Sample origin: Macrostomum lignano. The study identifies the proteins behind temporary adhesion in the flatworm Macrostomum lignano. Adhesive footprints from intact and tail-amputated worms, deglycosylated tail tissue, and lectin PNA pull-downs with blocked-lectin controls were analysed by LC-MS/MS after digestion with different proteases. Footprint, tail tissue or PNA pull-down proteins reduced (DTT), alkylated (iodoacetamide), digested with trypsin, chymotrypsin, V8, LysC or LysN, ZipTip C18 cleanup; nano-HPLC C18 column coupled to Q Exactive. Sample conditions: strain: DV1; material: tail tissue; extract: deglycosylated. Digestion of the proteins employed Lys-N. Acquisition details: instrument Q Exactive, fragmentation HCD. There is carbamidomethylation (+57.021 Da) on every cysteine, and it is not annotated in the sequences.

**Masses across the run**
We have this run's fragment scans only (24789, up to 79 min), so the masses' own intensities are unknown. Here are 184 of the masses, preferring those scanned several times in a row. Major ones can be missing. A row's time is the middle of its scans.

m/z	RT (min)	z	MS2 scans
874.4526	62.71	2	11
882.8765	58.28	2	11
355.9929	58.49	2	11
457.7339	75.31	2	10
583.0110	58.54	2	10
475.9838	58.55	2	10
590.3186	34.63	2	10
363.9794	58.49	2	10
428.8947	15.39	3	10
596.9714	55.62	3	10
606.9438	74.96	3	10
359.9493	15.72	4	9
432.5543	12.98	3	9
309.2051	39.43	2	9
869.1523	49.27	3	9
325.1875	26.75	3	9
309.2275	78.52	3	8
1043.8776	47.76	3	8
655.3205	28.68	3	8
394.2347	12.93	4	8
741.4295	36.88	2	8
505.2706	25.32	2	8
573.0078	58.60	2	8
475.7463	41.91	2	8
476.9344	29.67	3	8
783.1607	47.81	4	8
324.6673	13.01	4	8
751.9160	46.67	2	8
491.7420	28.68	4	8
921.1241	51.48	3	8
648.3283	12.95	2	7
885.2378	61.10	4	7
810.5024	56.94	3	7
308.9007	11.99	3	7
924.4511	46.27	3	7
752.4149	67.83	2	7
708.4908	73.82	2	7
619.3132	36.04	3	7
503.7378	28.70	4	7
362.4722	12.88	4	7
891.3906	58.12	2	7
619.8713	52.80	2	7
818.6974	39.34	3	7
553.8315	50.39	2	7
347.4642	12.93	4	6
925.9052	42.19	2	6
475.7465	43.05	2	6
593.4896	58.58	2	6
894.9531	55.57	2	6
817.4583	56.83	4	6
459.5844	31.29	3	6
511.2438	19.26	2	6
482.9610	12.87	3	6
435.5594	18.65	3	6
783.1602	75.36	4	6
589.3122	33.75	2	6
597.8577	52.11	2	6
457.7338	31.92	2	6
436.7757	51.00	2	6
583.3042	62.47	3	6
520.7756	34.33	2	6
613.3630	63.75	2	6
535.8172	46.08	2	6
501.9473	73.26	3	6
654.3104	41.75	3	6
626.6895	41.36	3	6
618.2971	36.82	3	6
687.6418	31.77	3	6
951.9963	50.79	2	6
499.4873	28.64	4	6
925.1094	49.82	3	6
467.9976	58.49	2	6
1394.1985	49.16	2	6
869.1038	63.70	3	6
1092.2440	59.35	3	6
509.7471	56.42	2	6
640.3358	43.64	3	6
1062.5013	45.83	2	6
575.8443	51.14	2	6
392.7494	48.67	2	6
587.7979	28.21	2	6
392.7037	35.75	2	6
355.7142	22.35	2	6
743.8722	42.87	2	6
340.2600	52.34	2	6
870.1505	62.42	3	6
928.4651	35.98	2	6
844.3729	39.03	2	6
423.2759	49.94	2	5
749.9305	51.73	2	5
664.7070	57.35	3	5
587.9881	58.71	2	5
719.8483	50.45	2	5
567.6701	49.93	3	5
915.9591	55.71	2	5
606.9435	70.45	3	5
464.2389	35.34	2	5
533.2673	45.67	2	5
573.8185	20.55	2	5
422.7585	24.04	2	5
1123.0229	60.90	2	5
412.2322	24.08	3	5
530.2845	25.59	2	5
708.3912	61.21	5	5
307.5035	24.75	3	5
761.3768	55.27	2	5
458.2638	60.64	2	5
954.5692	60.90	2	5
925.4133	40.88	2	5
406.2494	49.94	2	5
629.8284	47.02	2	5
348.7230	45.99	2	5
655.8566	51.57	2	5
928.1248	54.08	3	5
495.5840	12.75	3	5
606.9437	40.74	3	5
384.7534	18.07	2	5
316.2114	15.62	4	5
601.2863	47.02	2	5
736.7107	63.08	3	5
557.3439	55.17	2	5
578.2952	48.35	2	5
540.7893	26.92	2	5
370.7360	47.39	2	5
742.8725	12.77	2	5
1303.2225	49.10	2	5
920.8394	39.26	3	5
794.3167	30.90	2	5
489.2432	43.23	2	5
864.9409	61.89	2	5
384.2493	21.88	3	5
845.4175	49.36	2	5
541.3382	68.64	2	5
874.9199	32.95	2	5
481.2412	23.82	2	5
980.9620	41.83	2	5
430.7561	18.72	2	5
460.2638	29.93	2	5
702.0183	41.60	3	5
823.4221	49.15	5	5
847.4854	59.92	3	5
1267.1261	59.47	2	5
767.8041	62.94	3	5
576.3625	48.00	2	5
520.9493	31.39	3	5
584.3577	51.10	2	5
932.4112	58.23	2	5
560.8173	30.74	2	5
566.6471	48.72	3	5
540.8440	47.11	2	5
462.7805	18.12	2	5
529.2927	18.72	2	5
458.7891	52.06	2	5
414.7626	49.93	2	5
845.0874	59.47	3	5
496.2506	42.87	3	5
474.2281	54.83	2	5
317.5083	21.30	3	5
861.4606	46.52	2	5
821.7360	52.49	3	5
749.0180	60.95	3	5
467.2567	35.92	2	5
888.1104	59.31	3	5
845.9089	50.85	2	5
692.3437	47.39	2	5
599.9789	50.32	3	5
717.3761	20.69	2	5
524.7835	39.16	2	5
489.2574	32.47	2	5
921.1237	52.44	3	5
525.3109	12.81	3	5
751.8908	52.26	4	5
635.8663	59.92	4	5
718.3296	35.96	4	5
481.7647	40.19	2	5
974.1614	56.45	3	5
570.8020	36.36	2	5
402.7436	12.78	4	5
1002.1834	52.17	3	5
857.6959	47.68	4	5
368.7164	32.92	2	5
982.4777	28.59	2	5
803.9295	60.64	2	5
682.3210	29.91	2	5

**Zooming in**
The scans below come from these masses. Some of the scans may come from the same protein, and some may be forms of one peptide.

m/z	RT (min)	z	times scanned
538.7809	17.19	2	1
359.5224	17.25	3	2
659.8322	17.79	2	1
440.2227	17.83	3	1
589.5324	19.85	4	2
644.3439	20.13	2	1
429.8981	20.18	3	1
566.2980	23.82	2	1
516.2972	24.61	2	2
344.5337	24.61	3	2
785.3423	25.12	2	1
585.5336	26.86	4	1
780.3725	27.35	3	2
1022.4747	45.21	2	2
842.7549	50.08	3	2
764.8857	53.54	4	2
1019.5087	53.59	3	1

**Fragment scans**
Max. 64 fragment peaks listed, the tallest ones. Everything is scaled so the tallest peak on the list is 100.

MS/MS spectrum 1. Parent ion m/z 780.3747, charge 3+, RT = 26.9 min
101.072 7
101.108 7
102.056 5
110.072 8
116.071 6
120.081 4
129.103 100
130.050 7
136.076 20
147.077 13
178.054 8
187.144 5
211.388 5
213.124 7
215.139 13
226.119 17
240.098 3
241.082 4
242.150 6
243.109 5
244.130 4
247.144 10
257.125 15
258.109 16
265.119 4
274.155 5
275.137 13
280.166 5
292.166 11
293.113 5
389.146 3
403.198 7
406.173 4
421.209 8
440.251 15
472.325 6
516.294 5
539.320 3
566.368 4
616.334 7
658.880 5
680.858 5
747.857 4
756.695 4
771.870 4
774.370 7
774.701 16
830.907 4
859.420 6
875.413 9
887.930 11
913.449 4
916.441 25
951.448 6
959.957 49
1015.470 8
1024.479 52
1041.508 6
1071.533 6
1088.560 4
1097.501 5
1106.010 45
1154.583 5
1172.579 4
Fragment annotation: 101.072 [imm(Q)] | 101.108 [a1] | 102.056 [imm(E)] | 136.076 [imm(Y)] | 265.119 [internal YE-CO] | 274.155 [b2-H2O] | 275.137 [b2-NH3] | 292.166 [b2] | 293.113 [internal YE] | 403.198 [b3-H2O] | 421.209 [b3] | 516.294 [y8^2] | 616.334 [y10^2] | 680.858 [y11^2] | 774.370 [prec-H2O^3] | 774.701 [prec-NH3^3] | 830.907 [y15^2] | 859.420 [y16^2] | 887.930 [y17^2] | 916.441 [y18^2] | 951.448 [y19-NH3^2] | 959.957 [y19^2] | 1015.470 [y20-H2O^2] | 1024.479 [y20^2] | 1097.501 [y21-NH3^2] | 1106.010 [y21^2]
Possible identities:
* KYESGGGGGGEEAEEIKRRMQA: probable

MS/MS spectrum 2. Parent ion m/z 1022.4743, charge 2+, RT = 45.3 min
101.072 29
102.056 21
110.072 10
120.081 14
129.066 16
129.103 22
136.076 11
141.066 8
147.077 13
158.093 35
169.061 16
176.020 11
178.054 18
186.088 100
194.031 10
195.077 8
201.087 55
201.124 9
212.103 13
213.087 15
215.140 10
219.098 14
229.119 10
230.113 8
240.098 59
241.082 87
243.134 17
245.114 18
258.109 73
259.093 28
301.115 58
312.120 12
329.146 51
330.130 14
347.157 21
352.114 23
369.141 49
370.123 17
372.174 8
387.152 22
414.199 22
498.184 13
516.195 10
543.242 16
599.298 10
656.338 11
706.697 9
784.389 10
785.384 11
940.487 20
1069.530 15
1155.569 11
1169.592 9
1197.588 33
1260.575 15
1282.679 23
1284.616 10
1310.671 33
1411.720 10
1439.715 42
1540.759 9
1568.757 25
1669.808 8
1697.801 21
Fragment annotation: 101.072 [imm(Q)] | 102.056 [imm(E)] | 158.093 [a2] | 169.061 [b2-NH3] | 186.088 [b2] | 201.087 [y2-H2O] | 201.124 [internal DL-CO] | 215.140 [internal LE-CO] | 219.098 [y2] | 229.119 [internal DL] | 230.113 [internal EQ-CO] | 240.098 [internal EQ-H2O] | 241.082 [internal EE-H2O] | 243.134 [internal LE] | 258.109 [internal EQ] | 259.093 [internal EE] | 301.115 [b3] | 329.146 [y3-H2O] | 330.130 [y3-NH3] | 347.157 [y3] | 369.141 [internal EEQ-H2O] | 372.174 [internal LEE] | 387.152 [internal EEQ] | 414.199 [b4] | 516.195 [internal EEEQ] | 543.242 [b5] | 599.298 [b10^2] | 784.389 [b7] | 940.487 [b8] | 1069.530 [b9] | 1169.592 [a10] | 1197.588 [b10] | 1260.575 [y10] | 1282.679 [a11] | 1310.671 [b11] | 1411.720 [a12] | 1439.715 [b12] | 1540.759 [a13] | 1568.757 [b13] | 1669.808 [a14] | 1697.801 [b14]
Possible identities:
* NADLEQLREQLEEEQEA: probable

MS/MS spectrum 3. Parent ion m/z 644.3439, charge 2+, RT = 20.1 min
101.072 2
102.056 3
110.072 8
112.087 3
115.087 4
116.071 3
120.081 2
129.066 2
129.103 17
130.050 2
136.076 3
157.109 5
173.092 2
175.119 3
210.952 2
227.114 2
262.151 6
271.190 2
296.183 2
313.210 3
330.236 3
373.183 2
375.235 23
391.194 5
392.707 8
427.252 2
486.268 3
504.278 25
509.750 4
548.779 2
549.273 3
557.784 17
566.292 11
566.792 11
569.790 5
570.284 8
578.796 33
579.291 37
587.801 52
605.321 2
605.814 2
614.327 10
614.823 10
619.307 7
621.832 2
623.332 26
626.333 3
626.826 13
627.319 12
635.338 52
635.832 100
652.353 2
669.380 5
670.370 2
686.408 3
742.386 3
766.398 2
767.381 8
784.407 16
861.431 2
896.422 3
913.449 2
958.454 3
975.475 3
Fragment annotation: 102.056 [imm(E)] | 112.087 [imm(R-NH3)] | 296.183 [b2-NH3] | 313.210 [b2] | 373.183 [internal ESR] | 375.235 [y3] | 392.707 [b6^2] | 427.252 [b3] | 486.268 [y4-H2O] | 504.278 [y4] | 557.784 [y9-NH3^2] | 566.292 [y9^2] | 566.792 [y9^2+i] | 569.790 [b9-H2O^2] | 570.284 [b9-NH3^2] | 578.796 [b9^2] | 619.307 [y5] | 635.338 [prec-H2O^2] | 635.832 [prec-NH3^2] | 652.353 [b5-NH3] | 669.380 [b5] | 766.398 [b6-H2O] | 767.381 [b6-NH3] | 784.407 [b6] | 861.431 [y7] | 896.422 [b7-NH3] | 913.449 [b7] | 958.454 [y8-NH3] | 975.475 [y8]
Possible identities:
* RRNLEDESRL: confident

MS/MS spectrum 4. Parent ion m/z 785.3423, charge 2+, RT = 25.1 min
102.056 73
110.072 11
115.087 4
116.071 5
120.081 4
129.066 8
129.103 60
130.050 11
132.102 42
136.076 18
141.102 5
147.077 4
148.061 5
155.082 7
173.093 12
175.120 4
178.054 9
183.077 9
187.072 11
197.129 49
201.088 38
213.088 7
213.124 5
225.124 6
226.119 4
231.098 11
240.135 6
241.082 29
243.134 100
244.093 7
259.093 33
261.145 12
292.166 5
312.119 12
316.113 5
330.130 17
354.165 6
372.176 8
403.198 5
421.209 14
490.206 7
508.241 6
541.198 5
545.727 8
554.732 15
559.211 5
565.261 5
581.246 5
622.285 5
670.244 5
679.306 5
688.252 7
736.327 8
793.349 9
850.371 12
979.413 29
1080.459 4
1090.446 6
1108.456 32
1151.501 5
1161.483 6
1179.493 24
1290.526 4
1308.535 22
Fragment annotation: 102.056 [imm(E)] | 132.102 [y1] | 136.076 [imm(Y)] | 173.093 [internal EA-CO] | 183.077 [internal EA-H2O] | 187.072 [internal GE] | 201.088 [internal EA] | 231.098 [internal EE-CO] | 241.082 [internal EE-H2O] | 243.134 [y2-H2O] | 244.093 [internal GGE] | 259.093 [internal EE] | 261.145 [y2] | 292.166 [b2] | 312.119 [internal EEA-H2O] | 316.113 [internal GEE] | 330.130 [internal EEA] | 372.176 [y3-H2O] | 403.198 [b3-H2O] | 421.209 [b3] | 490.206 [b11^2] | 508.241 [b4] | 545.727 [b12-H2O^2] | 554.732 [b12^2] | 565.261 [b5] | 581.246 [b13-H2O^2] | 622.285 [b6] | 679.306 [b7] | 736.327 [b8] | 793.349 [b9] | 850.371 [b10] | 979.413 [b11] | 1080.459 [a12] | 1090.446 [b12-H2O] | 1108.456 [b12] | 1151.501 [a13] | 1161.483 [b13-H2O] | 1179.493 [b13] | 1290.526 [b14-H2O] | 1308.535 [b14]
Possible identities:
* KYESGGGGGGEEAEEI isolated at M+1: confident

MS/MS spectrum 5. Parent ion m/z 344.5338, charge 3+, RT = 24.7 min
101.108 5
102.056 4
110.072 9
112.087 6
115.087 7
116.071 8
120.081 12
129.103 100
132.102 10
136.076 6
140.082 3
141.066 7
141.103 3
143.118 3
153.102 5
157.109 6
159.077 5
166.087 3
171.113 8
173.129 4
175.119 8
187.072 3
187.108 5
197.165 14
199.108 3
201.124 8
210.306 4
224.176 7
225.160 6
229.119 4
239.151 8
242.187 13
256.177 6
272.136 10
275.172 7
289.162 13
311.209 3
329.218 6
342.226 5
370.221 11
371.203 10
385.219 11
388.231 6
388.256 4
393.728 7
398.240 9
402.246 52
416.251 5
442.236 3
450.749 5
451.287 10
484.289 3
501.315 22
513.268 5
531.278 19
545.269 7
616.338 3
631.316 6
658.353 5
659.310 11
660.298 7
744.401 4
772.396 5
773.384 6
Fragment annotation: 101.108 [a1] | 112.087 [imm(R-NH3)] | 132.102 [y1] | 224.176 [b2-H2O] | 225.160 [b2-NH3] | 229.119 [y2-NH3] | 242.187 [b2] | 311.209 [b3-H2O] | 329.218 [b3] | 370.221 [internal VRN] | 371.203 [internal DVR] | 385.219 [y3-NH3] | 388.256 [a4] | 393.728 [b7^2] | 398.240 [b4-H2O] | 402.246 [y3] | 416.251 [b4] | 442.236 [b8-NH3^2] | 450.749 [b8^2] | 484.289 [y4-NH3] | 501.315 [y4] | 513.268 [b5-H2O] | 531.278 [b5] | 616.338 [y5] | 772.396 [y7-H2O] | 773.384 [y7-NH3]
Possible identities:
* KLSSDVRNL: confident

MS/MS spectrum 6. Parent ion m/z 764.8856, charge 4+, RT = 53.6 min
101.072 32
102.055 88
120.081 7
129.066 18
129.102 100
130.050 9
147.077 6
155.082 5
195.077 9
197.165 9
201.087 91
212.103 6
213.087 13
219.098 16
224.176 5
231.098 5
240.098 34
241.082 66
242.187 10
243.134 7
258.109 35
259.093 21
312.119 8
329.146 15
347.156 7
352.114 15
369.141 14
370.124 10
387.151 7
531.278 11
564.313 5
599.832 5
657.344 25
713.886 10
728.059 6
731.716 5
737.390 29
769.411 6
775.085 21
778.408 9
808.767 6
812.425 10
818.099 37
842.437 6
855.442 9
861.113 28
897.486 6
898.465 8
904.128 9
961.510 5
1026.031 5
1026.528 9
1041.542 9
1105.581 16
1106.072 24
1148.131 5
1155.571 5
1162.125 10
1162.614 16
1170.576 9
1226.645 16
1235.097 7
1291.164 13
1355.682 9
Relative to scan 2, the neutral mass is about 1012.58 Da heavier. Recurring here: scan 2's y2 and y3. Moved by the same mass, divided by the ion's charge: scan 2's b10^2 to 1105.581 (b19^2 here).
Fragment annotation: 101.072 [imm(Q)] | 102.055 [imm(E)] | 201.087 [y2-H2O] | 219.098 [y2] | 224.176 [b2-H2O] | 242.187 [b2] | 329.146 [y3-H2O] | 347.156 [y3] | 369.141 [internal EEQ-H2O] | 387.151 [internal EEQ] | 531.278 [b5] | 564.313 [b10^2] | 599.832 [b11^2] | 657.344 [b12^2] | 713.886 [b13^2] | 737.390 [b19^3] | 775.085 [b20^3] | 778.408 [b14^2] | 818.099 [b21^3] | 842.437 [b15^2] | 861.113 [b22^3] | 904.128 [b23^3] | 1041.542 [b18^2] | 1105.581 [b19^2] | 1162.125 [b20^2] | 1226.645 [b21^2] | 1291.164 [b22^2] | 1355.682 [b23^2]
Possible identities:
* KLSSDVRNLNADLEQLREQLEEEQEA: confident

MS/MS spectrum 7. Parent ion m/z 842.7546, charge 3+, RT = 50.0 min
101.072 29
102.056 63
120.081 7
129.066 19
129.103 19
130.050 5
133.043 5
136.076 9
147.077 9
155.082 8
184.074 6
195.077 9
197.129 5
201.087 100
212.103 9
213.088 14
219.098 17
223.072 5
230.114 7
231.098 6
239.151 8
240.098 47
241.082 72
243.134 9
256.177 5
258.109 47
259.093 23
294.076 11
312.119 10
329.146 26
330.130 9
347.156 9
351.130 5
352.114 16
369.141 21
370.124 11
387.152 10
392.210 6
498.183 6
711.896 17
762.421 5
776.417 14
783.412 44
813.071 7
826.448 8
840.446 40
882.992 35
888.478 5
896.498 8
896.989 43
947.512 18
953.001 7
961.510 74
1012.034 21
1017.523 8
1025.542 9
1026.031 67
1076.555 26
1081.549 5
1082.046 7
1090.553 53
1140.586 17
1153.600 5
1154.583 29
Against scan 2, the neutral mass is about 482.31 Da heavier. The peaks in common include that scan's y2 and y3. Shifted by that mass, divided by the ion's charge: scan 2's b3 to 783.412 (b7 here), b4 to 896.498 (b8 here), b5 to 1025.542 (b9 here), b10^2 to 840.446 (b14^2 here).
Fragment annotation: 101.072 [imm(Q)] | 102.056 [imm(E)] | 201.087 [y2-H2O] | 219.098 [y2] | 230.114 [internal EQ-CO] | 231.098 [internal EE-CO] | 239.151 [b2-NH3] | 240.098 [internal EQ-H2O] | 241.082 [internal EE-H2O] | 243.134 [internal LE] | 256.177 [b2] | 258.109 [internal EQ] | 259.093 [internal EE] | 329.146 [y3-H2O] | 330.130 [y3-NH3] | 347.156 [y3] | 369.141 [internal EEQ-H2O] | 387.152 [internal EEQ] | 392.210 [b7^2] | 711.896 [b12^2] | 776.417 [b13^2] | 783.412 [b7] | 840.446 [b14^2] | 888.478 [b15-NH3^2] | 896.498 [b8] | 896.989 [b15^2] | 953.001 [b16-NH3^2] | 961.510 [b16^2] | 1017.523 [b17-NH3^2] | 1025.542 [b9] | 1026.031 [b17^2] | 1081.549 [b18-H2O^2] | 1082.046 [b18-NH3^2] | 1090.553 [b18^2] | 1153.600 [b10] | 1154.583 [b19^2]
Possible identities:
* VRNLNADLEQLREQLEEEQEA: confident

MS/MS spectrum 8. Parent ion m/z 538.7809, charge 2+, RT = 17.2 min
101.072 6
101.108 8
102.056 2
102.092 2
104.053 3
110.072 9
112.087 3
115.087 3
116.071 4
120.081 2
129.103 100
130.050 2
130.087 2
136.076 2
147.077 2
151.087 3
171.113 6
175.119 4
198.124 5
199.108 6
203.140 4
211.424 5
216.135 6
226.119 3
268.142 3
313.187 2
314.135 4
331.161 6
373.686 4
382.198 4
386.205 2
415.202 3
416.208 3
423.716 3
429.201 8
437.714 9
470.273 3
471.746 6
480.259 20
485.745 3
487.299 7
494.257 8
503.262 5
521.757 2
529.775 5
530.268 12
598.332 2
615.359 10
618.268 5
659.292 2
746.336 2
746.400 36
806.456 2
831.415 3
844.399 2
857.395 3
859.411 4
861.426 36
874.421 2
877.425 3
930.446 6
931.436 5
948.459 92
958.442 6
Fragment annotation: 101.072 [imm(Q)] | 101.108 [a1] | 104.053 [imm(M)] | 112.087 [imm(R-NH3)] | 198.124 [b2-H2O] | 199.108 [b2-NH3] | 203.140 [y2] | 216.135 [b2] | 313.187 [y3-H2O] | 314.135 [b3-NH3] | 331.161 [b3] | 373.686 [b6^2] | 416.208 [internal MQR] | 429.201 [b7-NH3^2] | 437.714 [b7^2] | 470.273 [y4-NH3] | 485.745 [b8-NH3^2] | 487.299 [y4] | 494.257 [b8^2] | 529.775 [prec-H2O^2] | 530.268 [prec-NH3^2] | 598.332 [y5-NH3] | 615.359 [y5] | 746.400 [y6] | 844.399 [y7-NH3] | 857.395 [b7-NH3] | 861.426 [y7] | 874.421 [b7] | 930.446 [y8-H2O] | 931.436 [y8-NH3] | 948.459 [y8]
Possible identities:
* KSDMQRQLA: confident

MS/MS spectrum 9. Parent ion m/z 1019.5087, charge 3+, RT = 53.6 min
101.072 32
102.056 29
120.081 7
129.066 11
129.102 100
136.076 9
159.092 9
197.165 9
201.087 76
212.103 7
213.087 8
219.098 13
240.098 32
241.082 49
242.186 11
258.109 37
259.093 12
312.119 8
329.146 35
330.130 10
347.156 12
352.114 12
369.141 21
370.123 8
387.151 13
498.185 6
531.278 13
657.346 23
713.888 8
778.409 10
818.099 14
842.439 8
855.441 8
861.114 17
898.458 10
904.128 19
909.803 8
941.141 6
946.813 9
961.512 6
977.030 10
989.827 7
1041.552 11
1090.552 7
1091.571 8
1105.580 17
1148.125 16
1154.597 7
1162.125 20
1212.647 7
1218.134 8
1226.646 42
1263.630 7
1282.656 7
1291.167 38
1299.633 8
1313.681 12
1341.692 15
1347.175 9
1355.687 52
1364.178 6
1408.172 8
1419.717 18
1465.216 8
The same neutral mass as scan 6, in a different charge state and at about the same time. The peaks in common include scan 6's b18^2, b19^2, b20^2, b21^2, b22^2, b23^2, y2 and y3.
Fragment annotation: 101.072 [imm(Q)] | 102.056 [imm(E)] | 201.087 [y2-H2O] | 219.098 [y2] | 240.098 [internal EQ-H2O] | 241.082 [internal EE-H2O] | 242.186 [b2] | 258.109 [internal EQ] | 259.093 [internal EE] | 329.146 [y3-H2O] | 330.130 [y3-NH3] | 347.156 [y3] | 369.141 [internal EEQ-H2O] | 387.151 [internal EEQ] | 531.278 [b5] | 657.346 [b12^2] | 713.888 [b13^2] | 778.409 [b14^2] | 842.439 [b15^2] | 977.030 [b17^2] | 1041.552 [b18^2] | 1105.580 [b19^2] | 1162.125 [b20^2] | 1218.134 [b21-NH3^2] | 1226.646 [b21^2] | 1263.630 [y21^2] | 1282.656 [b22-NH3^2] | 1291.167 [b22^2] | 1313.681 [b12] | 1347.175 [b23-NH3^2] | 1355.687 [b23^2] | 1408.172 [y24^2] | 1419.717 [b24^2]
Possible identities:
* KLSSDVRNLNADLEQLREQLEEEQEA: confident

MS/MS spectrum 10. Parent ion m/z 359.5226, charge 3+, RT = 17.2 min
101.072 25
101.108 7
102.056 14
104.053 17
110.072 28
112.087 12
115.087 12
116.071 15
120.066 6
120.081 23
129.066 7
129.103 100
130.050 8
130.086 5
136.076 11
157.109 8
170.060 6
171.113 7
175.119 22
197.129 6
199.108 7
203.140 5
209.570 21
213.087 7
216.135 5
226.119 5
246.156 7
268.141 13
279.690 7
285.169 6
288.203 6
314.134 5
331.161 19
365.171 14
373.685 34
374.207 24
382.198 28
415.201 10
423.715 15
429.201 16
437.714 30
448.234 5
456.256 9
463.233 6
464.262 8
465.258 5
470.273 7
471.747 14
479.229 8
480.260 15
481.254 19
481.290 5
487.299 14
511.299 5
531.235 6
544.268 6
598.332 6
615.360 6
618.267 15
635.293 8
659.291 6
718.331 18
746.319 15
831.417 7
The same neutral mass as scan 8, at another charge and at about the same time. The peaks in common include that scan's b2, b3, b6^2, b7^2, y2, y4 and y5.
Fragment annotation: 101.072 [imm(Q)] | 101.108 [a1] | 104.053 [imm(M)] | 112.087 [imm(R-NH3)] | 199.108 [b2-NH3] | 203.140 [y2] | 216.135 [b2] | 314.134 [b3-NH3] | 331.161 [b3] | 365.171 [b6-NH3^2] | 373.685 [b6^2] | 429.201 [b7-NH3^2] | 437.714 [b7^2] | 470.273 [y4-NH3] | 487.299 [y4] | 531.235 [internal DMQR] | 544.268 [internal MQRQ] | 598.332 [y5-NH3] | 615.360 [y5]
Possible identities:
* KSDMQRQLA: confident

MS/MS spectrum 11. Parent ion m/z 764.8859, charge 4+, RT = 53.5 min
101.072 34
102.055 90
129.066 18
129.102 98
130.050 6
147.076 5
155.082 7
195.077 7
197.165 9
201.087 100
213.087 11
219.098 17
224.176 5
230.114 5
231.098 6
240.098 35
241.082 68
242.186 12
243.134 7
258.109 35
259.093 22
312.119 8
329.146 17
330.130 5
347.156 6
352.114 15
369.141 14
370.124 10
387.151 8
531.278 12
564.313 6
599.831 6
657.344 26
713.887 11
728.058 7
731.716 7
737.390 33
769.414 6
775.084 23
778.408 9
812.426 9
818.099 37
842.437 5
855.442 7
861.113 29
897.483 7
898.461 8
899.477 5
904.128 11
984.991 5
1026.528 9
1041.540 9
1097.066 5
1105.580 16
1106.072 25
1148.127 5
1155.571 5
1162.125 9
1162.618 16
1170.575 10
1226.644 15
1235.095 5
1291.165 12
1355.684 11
Same precursor as scan 6 and at about the same time. Recurring here: that scan's b21^2, b21^3, b22^2, b22^3, b23^2, b23^3, y2 and y3.
Fragment annotation: 101.072 [imm(Q)] | 102.055 [imm(E)] | 201.087 [y2-H2O] | 219.098 [y2] | 224.176 [b2-H2O] | 230.114 [internal EQ-CO] | 231.098 [internal EE-CO] | 240.098 [internal EQ-H2O] | 241.082 [internal EE-H2O] | 242.186 [b2] | 243.134 [internal LE] | 258.109 [internal EQ] | 259.093 [internal EE] | 329.146 [y3-H2O] | 330.130 [y3-NH3] | 347.156 [y3] | 369.141 [internal EEQ-H2O] | 387.151 [internal EEQ] | 531.278 [b5] | 564.313 [b10^2] | 599.831 [b11^2] | 657.344 [b12^2] | 713.887 [b13^2] | 737.390 [b19^3] | 769.414 [b7-NH3] | 775.084 [b20^3] | 778.408 [b14^2] | 818.099 [b21^3] | 842.437 [b15^2] | 861.113 [b22^3] | 904.128 [b23^3] | 1097.066 [b19-NH3^2] | 1105.580 [b19^2] | 1162.125 [b20^2] | 1162.618 [b20^2+i] | 1226.644 [b21^2] | 1291.165 [b22^2] | 1355.684 [b23^2]
Possible identities:
* KLSSDVRNLNADLEQLREQLEEEQEA: confident

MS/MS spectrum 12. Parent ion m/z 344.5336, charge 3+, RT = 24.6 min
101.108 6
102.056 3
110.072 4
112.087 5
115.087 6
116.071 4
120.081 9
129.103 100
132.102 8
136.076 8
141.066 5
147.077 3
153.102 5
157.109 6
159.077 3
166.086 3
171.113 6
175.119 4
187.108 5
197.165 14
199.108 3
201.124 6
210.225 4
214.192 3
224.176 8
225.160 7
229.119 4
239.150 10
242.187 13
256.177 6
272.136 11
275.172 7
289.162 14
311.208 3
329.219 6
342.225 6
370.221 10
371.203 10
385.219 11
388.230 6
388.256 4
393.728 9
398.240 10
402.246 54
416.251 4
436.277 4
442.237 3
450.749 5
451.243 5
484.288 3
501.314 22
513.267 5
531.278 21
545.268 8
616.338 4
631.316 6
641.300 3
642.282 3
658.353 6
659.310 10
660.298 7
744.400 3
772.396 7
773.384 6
Same precursor as scan 5 and at about the same time. Recurring here: that scan's b4, b5, b7^2, b8^2, y1, y3, y4 and y5.
Fragment annotation: 101.108 [a1] | 112.087 [imm(R-NH3)] | 132.102 [y1] | 214.192 [a2] | 224.176 [b2-H2O] | 225.160 [b2-NH3] | 229.119 [y2-NH3] | 242.187 [b2] | 311.208 [b3-H2O] | 329.219 [b3] | 370.221 [internal VRN] | 371.203 [internal DVR] | 385.219 [y3-NH3] | 388.256 [a4] | 393.728 [b7^2] | 398.240 [b4-H2O] | 402.246 [y3] | 416.251 [b4] | 442.237 [b8-NH3^2] | 450.749 [b8^2] | 484.288 [y4-NH3] | 501.314 [y4] | 513.267 [b5-H2O] | 531.278 [b5] | 616.338 [y5] | 772.396 [y7-H2O] | 773.384 [y7-NH3]
Possible identities:
* KLSSDVRNL: confident

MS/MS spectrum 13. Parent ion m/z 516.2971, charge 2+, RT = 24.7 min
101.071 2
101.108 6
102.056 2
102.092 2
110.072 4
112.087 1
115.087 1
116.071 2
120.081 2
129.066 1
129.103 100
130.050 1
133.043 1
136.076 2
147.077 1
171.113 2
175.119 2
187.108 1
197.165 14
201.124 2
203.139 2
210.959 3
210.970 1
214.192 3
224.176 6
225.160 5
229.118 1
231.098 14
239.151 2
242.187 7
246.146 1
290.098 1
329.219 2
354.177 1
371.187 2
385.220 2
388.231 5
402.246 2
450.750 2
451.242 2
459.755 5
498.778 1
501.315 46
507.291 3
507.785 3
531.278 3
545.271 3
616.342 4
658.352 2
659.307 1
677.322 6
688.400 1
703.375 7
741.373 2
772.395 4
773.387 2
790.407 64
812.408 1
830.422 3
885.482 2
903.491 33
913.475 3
Same neutral mass as scan 5, in a different charge state and at about the same time. The peaks in common include scan 5's b2, b3, b5, b8^2, y3, y4 and y5.
Fragment annotation: 101.108 [a1] | 112.087 [imm(R-NH3)] | 201.124 [internal LS] | 214.192 [a2] | 224.176 [b2-H2O] | 225.160 [b2-NH3] | 229.118 [y2-NH3] | 242.187 [b2] | 246.146 [y2] | 290.098 [internal SSD] | 329.219 [b3] | 385.220 [y3-NH3] | 402.246 [y3] | 450.750 [b8^2] | 501.315 [y4] | 507.291 [prec-H2O^2] | 507.785 [prec-NH3^2] | 531.278 [b5] | 616.342 [y5] | 703.375 [y6] | 772.395 [y7-H2O] | 773.387 [y7-NH3] | 790.407 [y7] | 885.482 [y8-H2O] | 903.491 [y8]
Possible identities:
* KLSSDVRNL: confident

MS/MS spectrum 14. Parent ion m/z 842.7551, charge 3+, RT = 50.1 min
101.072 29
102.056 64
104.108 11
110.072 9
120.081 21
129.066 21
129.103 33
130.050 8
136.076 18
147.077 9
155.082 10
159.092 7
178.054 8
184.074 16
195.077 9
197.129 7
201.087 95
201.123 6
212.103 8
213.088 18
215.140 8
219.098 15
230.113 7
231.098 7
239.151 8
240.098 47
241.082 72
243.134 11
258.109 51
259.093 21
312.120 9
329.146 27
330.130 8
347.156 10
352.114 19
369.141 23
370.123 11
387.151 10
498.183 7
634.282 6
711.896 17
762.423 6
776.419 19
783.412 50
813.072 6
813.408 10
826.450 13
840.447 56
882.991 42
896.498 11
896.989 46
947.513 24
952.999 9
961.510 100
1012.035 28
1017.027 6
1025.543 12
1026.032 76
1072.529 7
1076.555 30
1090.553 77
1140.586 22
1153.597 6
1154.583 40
The same precursor as scan 7 and at about the same time. Recurring here: that scan's b14^2, b15^2, b16^2, b17^2, b18^2, b19^2, y2 and y3.
Fragment annotation: 101.072 [imm(Q)] | 102.056 [imm(E)] | 201.087 [y2-H2O] | 215.140 [internal LE-CO] | 219.098 [y2] | 230.113 [internal EQ-CO] | 231.098 [internal EE-CO] | 239.151 [b2-NH3] | 240.098 [internal EQ-H2O] | 241.082 [internal EE-H2O] | 243.134 [internal LE] | 258.109 [internal EQ] | 259.093 [internal EE] | 329.146 [y3-H2O] | 330.130 [y3-NH3] | 347.156 [y3] | 369.141 [internal EEQ-H2O] | 387.151 [internal EEQ] | 711.896 [b12^2] | 776.419 [b13^2] | 783.412 [b7] | 840.447 [b14^2] | 896.498 [b8] | 896.989 [b15^2] | 952.999 [b16-NH3^2] | 961.510 [b16^2] | 1017.027 [b17-H2O^2] | 1025.543 [b9] | 1026.032 [b17^2] | 1090.553 [b18^2] | 1153.597 [b10] | 1154.583 [b19^2]
Possible identities:
* VRNLNADLEQLREQLEEEQEA: confident

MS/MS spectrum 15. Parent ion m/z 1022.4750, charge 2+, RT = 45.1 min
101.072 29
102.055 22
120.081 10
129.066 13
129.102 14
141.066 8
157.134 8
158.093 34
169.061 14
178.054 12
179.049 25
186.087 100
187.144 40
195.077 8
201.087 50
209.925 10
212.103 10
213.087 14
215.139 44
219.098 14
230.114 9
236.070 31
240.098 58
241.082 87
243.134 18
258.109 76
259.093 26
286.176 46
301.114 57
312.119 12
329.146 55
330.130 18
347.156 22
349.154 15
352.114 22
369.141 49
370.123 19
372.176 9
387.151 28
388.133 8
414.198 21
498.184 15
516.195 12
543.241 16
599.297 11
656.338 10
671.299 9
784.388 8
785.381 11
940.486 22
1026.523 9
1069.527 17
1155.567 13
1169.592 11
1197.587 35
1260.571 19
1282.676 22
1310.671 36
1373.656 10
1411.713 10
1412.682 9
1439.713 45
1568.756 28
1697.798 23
Same precursor as scan 2 and at about the same time. Recurring here: that scan's b10^2, b11, b12, b13, b14, y2, y3 and y10.
Fragment annotation: 101.072 [imm(Q)] | 102.055 [imm(E)] | 158.093 [a2] | 169.061 [b2-NH3] | 186.087 [b2] | 201.087 [y2-H2O] | 215.139 [internal LE-CO] | 219.098 [y2] | 230.114 [internal EQ-CO] | 240.098 [internal EQ-H2O] | 241.082 [internal EE-H2O] | 243.134 [internal LE] | 258.109 [internal EQ] | 259.093 [internal EE] | 301.114 [b3] | 329.146 [y3-H2O] | 330.130 [y3-NH3] | 347.156 [y3] | 369.141 [internal EEQ-H2O] | 370.123 [internal EEE-H2O] | 372.176 [internal LEE] | 387.151 [internal EEQ] | 388.133 [internal EEE] | 414.198 [b4] | 516.195 [internal EEEQ] | 543.241 [b5] | 599.297 [b10^2] | 671.299 [b6] | 784.388 [b7] | 940.486 [b8] | 1069.527 [b9] | 1169.592 [a10] | 1197.587 [b10] | 1260.571 [y10] | 1282.676 [a11] | 1310.671 [b11] | 1373.656 [y11] | 1411.713 [a12] | 1439.713 [b12] | 1568.756 [b13] | 1697.798 [b14]
Possible identities:
* NADLEQLREQLEEEQEA: confident

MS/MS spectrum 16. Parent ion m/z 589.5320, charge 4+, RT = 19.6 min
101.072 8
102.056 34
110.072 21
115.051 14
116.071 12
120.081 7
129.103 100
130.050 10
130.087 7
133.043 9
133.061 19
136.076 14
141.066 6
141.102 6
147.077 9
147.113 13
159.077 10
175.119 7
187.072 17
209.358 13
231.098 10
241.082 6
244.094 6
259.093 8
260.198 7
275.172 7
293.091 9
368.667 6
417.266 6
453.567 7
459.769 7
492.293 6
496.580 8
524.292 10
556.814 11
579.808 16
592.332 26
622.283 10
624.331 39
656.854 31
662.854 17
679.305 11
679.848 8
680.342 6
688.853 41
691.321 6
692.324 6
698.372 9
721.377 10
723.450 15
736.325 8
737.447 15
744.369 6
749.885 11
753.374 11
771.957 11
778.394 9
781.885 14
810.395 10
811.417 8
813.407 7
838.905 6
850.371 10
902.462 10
Relative to scan 1, this peptide measures about 16.00 Da heavier. Shifted by that mass, divided by the ion's charge: that scan's y8^2 to 524.292, y10^2 to 624.331, y11^2 to 688.853, y15^2 to 838.905.
Fragment annotation: 101.072 [imm(Q)] | 102.056 [imm(E)] | 136.076 [imm(Y)] | 244.094 [internal GGE] | 368.667 [b8^2] | 459.769 [y7^2] | 492.293 [y8-CH4SO^2] | 524.292 [y8^2] | 579.808 [y9-H2O^2] | 592.332 [y10-CH4SO^2] | 622.283 [b6] | 624.331 [y10^2] | 656.854 [y11-CH4SO^2] | 679.305 [b7] | 679.848 [y11-H2O^2] | 680.342 [y11-NH3^2] | 688.853 [y11^2] | 721.377 [y12-CH4SO^2] | 736.325 [b8] | 744.369 [y12-H2O^2] | 749.885 [y13-CH4SO^2] | 753.374 [y12^2] | 778.394 [y14-CH4SO^2] | 781.885 [y13^2] | 810.395 [y14^2] | 838.905 [y15^2] | 850.371 [b10]
Possible identities:
* KYESGGGGGGEEAEEIKRRM[Oxidation]QA: probable

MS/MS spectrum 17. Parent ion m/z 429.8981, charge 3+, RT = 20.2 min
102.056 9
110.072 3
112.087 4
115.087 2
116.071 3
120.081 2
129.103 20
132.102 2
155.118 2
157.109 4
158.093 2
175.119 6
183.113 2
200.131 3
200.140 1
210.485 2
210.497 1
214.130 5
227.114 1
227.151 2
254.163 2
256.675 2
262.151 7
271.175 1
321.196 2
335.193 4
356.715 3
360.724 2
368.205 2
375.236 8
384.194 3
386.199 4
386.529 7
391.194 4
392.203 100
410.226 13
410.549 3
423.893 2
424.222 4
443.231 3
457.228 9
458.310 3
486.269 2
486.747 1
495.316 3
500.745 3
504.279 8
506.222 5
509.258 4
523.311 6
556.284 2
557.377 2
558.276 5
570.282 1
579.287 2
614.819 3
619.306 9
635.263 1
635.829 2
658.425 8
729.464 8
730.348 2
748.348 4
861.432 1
Same neutral mass as scan 3, in a different charge state and at about the same time. Shared peaks include that scan's y3, y4, y5 and y7.
Fragment annotation: 102.056 [imm(E)] | 112.087 [imm(R-NH3)] | 132.102 [y1] | 157.109 [b2^2] | 214.130 [b3^2] | 271.175 [y2-NH3] | 335.193 [b5^2] | 375.236 [y3] | 384.194 [b6-NH3^2] | 410.226 [b3-NH3] | 423.893 [prec-H2O^3] | 424.222 [prec-NH3^3] | 457.228 [b7^2] | 486.269 [y4-H2O] | 500.745 [b8^2] | 504.279 [y4] | 523.311 [b4-NH3] | 570.282 [b9-NH3^2] | 619.306 [y5] | 748.348 [y6] | 861.432 [y7]
Possible identities:
* RRNLEDESRL: confident

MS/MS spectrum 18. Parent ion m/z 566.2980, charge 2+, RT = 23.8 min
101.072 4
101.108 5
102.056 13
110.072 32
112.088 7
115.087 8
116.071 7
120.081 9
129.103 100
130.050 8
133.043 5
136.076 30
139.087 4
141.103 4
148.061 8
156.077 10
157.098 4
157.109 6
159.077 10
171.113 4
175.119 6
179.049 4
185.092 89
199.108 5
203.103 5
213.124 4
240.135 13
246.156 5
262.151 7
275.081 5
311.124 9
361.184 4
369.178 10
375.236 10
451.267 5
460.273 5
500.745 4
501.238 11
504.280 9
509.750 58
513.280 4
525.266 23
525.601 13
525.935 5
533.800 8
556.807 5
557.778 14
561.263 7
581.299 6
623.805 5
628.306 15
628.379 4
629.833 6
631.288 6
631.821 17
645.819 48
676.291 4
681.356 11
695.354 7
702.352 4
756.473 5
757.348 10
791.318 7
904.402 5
Fragment annotation: 102.056 [imm(E)] | 112.088 [imm(R-NH3)] | 375.236 [y3] | 500.745 [b8^2] | 504.280 [y4] | 513.280 [b4] | 557.778 [prec-NH3^2] | 628.306 [b5] | 757.348 [b6]
Possible identities:
* RNLEDESRL: possible

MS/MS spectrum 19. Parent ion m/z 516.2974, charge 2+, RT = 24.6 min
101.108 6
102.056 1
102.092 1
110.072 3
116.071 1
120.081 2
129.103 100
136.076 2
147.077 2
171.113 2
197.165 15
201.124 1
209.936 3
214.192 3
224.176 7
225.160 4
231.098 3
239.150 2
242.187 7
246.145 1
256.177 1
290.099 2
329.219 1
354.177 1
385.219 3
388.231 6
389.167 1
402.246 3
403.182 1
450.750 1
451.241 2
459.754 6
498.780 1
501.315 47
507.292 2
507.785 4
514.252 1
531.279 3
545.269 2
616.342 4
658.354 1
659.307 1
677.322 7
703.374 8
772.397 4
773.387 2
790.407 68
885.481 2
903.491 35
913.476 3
The same precursor as scan 13 and at about the same time. Shared peaks include scan 13's b8^2, y2, y3, y4, y5, y6, y7 and y8.
Fragment annotation: 101.108 [a1] | 201.124 [internal LS] | 214.192 [a2] | 224.176 [b2-H2O] | 225.160 [b2-NH3] | 242.187 [b2] | 246.145 [y2] | 256.177 [internal VR] | 290.099 [internal SSD] | 329.219 [b3] | 385.219 [y3-NH3] | 389.167 [internal SSDV] | 402.246 [y3] | 403.182 [internal LSSD] | 450.750 [b8^2] | 501.315 [y4] | 507.292 [prec-H2O^2] | 507.785 [prec-NH3^2] | 514.252 [b5-NH3] | 531.279 [b5] | 616.342 [y5] | 703.374 [y6] | 772.397 [y7-H2O] | 773.387 [y7-NH3] | 790.407 [y7] | 885.481 [y8-H2O] | 903.491 [y8]
Possible identities:
* KLSSDVRNL: confident

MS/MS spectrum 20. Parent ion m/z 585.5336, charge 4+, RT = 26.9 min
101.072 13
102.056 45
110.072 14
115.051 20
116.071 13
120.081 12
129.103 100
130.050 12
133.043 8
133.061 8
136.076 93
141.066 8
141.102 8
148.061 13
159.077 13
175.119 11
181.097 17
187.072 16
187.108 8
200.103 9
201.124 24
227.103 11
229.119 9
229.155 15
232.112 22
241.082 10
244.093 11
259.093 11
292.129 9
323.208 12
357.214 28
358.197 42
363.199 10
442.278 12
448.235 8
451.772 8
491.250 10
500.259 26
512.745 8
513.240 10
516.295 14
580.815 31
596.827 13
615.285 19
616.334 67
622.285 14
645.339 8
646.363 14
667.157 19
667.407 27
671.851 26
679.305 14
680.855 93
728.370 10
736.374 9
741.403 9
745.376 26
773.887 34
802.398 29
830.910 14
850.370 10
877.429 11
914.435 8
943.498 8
The same neutral mass as scan 1, at another charge and at about the same time. Shared peaks include scan 1's y8^2, y10^2, y11^2 and y15^2.
Fragment annotation: 101.072 [imm(Q)] | 102.056 [imm(E)] | 136.076 [imm(Y)] | 200.103 [y2-H2O] | 244.093 [internal GGE] | 451.772 [y7^2] | 512.745 [y20^4] | 516.295 [y8^2] | 580.815 [y9^2] | 616.334 [y10^2] | 622.285 [b6] | 671.851 [y11-H2O^2] | 679.305 [b7] | 680.855 [y11^2] | 736.374 [y12-H2O^2] | 745.376 [y12^2] | 773.887 [y13^2] | 802.398 [y14^2] | 830.910 [y15^2] | 850.370 [b10]
Possible identities:
* KYESGGGGGGEEAEEIKRRMQA: probable

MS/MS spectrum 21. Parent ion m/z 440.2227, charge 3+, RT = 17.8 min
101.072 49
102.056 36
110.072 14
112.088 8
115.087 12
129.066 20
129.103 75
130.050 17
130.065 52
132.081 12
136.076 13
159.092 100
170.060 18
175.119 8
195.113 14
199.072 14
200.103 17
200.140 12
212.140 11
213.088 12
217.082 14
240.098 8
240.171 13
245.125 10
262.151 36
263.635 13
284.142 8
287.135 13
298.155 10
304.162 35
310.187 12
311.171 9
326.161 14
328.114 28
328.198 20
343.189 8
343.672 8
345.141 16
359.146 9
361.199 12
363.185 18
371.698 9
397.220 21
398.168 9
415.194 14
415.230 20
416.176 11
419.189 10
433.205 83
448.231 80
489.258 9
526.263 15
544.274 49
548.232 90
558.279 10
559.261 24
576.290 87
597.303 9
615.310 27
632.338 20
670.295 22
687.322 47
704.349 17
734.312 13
Fragment annotation: 101.072 [imm(Q)] | 102.056 [imm(E)] | 112.088 [imm(R-NH3)] | 159.092 [imm(W)] | 199.072 [internal SE-H2O] | 200.103 [internal AQ] | 200.140 [b2] | 217.082 [internal SE] | 245.125 [y2-NH3] | 262.151 [y2] | 263.635 [b5-H2O^2] | 287.135 [internal AQS] | 310.187 [b3-H2O] | 311.171 [b3-NH3] | 328.198 [b3] | 343.189 [internal WR] | 343.672 [y5-H2O^2] | 345.141 [internal QSE] | 363.185 [b7-H2O^2] | 397.220 [b4-H2O] | 415.230 [b4] | 416.176 [internal AQSE] | 448.231 [y3] | 526.263 [b5-H2O] | 544.274 [b5] | 558.279 [y4-H2O] | 559.261 [y4-NH3] | 576.290 [y4] | 597.303 [b6-H2O] | 615.310 [b6] | 687.322 [y5-NH3] | 704.349 [y5]
Possible identities:
* KAQSEAQQWRS: confident

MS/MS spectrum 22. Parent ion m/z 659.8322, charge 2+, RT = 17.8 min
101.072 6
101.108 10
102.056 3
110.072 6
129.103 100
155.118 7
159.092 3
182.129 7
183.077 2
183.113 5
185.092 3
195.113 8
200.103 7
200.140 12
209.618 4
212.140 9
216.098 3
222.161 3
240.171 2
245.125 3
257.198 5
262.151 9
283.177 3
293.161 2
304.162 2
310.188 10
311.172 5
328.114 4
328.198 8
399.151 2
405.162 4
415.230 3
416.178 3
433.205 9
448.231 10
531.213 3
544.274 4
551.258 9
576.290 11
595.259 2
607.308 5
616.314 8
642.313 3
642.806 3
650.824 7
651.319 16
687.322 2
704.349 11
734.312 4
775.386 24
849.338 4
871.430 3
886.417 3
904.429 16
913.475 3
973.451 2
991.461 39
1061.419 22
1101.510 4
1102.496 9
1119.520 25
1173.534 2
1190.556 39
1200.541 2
Same neutral mass as scan 21, in a different charge state and at about the same time. Shared peaks include that scan's b2, b3, b4, b5, y2, y3, y4 and y5.
Fragment annotation: 101.072 [imm(Q)] | 101.108 [a1] | 102.056 [imm(E)] | 159.092 [imm(W)] | 182.129 [b2-H2O] | 183.113 [b2-NH3] | 200.103 [internal AQ] | 200.140 [b2] | 216.098 [internal QS] | 245.125 [y2-NH3] | 262.151 [y2] | 310.188 [b3-H2O] | 311.172 [b3-NH3] | 328.198 [b3] | 415.230 [b4] | 416.178 [internal AQSE] | 448.231 [y3] | 544.274 [b5] | 551.258 [y9-H2O^2] | 576.290 [y4] | 607.308 [b10^2] | 650.824 [prec-H2O^2] | 651.319 [prec-NH3^2] | 687.322 [y5-NH3] | 704.349 [y5] | 775.386 [y6] | 871.430 [b8] | 886.417 [y7-H2O] | 904.429 [y7] | 973.451 [y8-H2O] | 991.461 [y8] | 1101.510 [y9-H2O] | 1102.496 [y9-NH3] | 1119.520 [y9] | 1173.534 [y10-NH3] | 1190.556 [y10]
Possible identities:
* KAQSEAQQWRS: confident
Further peaks fit a co-eluting peptide: KKPDDWDERE, charge 2, m/z 659.31; its peaks: 257.198 [b2] | 304.162 [y2] | 433.205 [y3] | 734.312 [y5] | 849.338 [y6] | 1061.419 [y8]

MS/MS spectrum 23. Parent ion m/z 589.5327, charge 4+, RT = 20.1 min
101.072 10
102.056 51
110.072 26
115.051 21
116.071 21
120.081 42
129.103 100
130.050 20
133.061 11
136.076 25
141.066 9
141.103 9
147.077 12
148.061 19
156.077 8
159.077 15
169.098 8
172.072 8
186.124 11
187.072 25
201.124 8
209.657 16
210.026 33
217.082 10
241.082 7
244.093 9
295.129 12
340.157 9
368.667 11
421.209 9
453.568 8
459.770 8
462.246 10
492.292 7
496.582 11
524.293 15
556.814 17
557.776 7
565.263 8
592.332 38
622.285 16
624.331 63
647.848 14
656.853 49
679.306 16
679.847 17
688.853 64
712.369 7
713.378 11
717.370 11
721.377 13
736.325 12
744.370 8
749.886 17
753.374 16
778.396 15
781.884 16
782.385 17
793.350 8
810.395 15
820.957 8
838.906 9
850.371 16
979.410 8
The same precursor as scan 16 and at about the same time. The peaks in common include that scan's y7^2, y8^2, y10^2, y11^2, y12^2, y13^2, y14^2 and y15^2.
Fragment annotation: 101.072 [imm(Q)] | 102.056 [imm(E)] | 136.076 [imm(Y)] | 172.072 [internal GGG] | 244.093 [internal GGE] | 340.157 [b7^2] | 368.667 [b8^2] | 421.209 [b3] | 459.770 [y7^2] | 492.292 [y8-CH4SO^2] | 524.293 [y8^2] | 565.263 [b5] | 592.332 [y10-CH4SO^2] | 622.285 [b6] | 624.331 [y10^2] | 656.853 [y11-CH4SO^2] | 679.306 [b7] | 679.847 [y11-H2O^2] | 688.853 [y11^2] | 721.377 [y12-CH4SO^2] | 736.325 [b8] | 744.370 [y12-H2O^2] | 749.886 [y13-CH4SO^2] | 753.374 [y12^2] | 778.396 [y14-CH4SO^2] | 781.884 [y13^2] | 782.385 [y13^2+i] | 793.350 [b9] | 810.395 [y14^2] | 838.906 [y15^2] | 850.371 [b10] | 979.410 [b11]
Possible identities:
* KYESGGGGGGEEAEEIKRRM[Oxidation]QA: confident

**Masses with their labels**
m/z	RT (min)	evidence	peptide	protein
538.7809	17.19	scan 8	KSDMQRQLA	Paramyosin (A0A1I8JI03)
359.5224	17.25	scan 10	KSDMQRQLA	Paramyosin (A0A1I8JI03)
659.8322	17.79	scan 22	KAQSEAQQWRS	Paramyosin (A0A1I8JI03)
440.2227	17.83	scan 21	KAQSEAQQWRS	Paramyosin (A0A1I8JI03)
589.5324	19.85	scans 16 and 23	KYESGGGGGGEEAEEIKRRM[Oxidation]QA	Paramyosin (A0A1I8JI03)
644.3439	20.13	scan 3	RRNLEDESRL	Paramyosin (A0A1I8JI03)
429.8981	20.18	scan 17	RRNLEDESRL	Paramyosin (A0A1I8JI03)
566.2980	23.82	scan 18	RNLEDESRL (only a guess)	Paramyosin (A0A1I8JI03), if the peptide is right
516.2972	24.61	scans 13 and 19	KLSSDVRNL	Paramyosin (A0A1I8JI03)
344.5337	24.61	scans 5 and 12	KLSSDVRNL	Paramyosin (A0A1I8JI03)
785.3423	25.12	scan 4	KYESGGGGGGEEAEEI isolated at M+1	Paramyosin (A0A1I8JI03)
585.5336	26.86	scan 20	KYESGGGGGGEEAEEIKRRMQA	Paramyosin (A0A1I8JI03)
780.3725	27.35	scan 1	KYESGGGGGGEEAEEIKRRMQA	Paramyosin (A0A1I8JI03)
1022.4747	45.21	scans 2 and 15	NADLEQLREQLEEEQEA	Paramyosin (A0A1I8JI03)
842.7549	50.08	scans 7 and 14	VRNLNADLEQLREQLEEEQEA	Paramyosin (A0A1I8JI03)
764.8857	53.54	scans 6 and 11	KLSSDVRNLNADLEQLREQLEEEQEA	Paramyosin (A0A1I8JI03)
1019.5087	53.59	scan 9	KLSSDVRNLNADLEQLREQLEEEQEA	Paramyosin (A0A1I8JI03)

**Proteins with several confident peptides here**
- Scans 1, 2, 3, 4, 5, 6, 7, 8, 9, 10, 11, 12, 13, 14, 15, 16, 17, 19, 20, 21, 22 and 23: 9 peptides of Paramyosin (A0A1I8JI03). These scans cover residues 1342-1351 and 1354-1421 of its 1988 residues. Scan 18 may belong here too.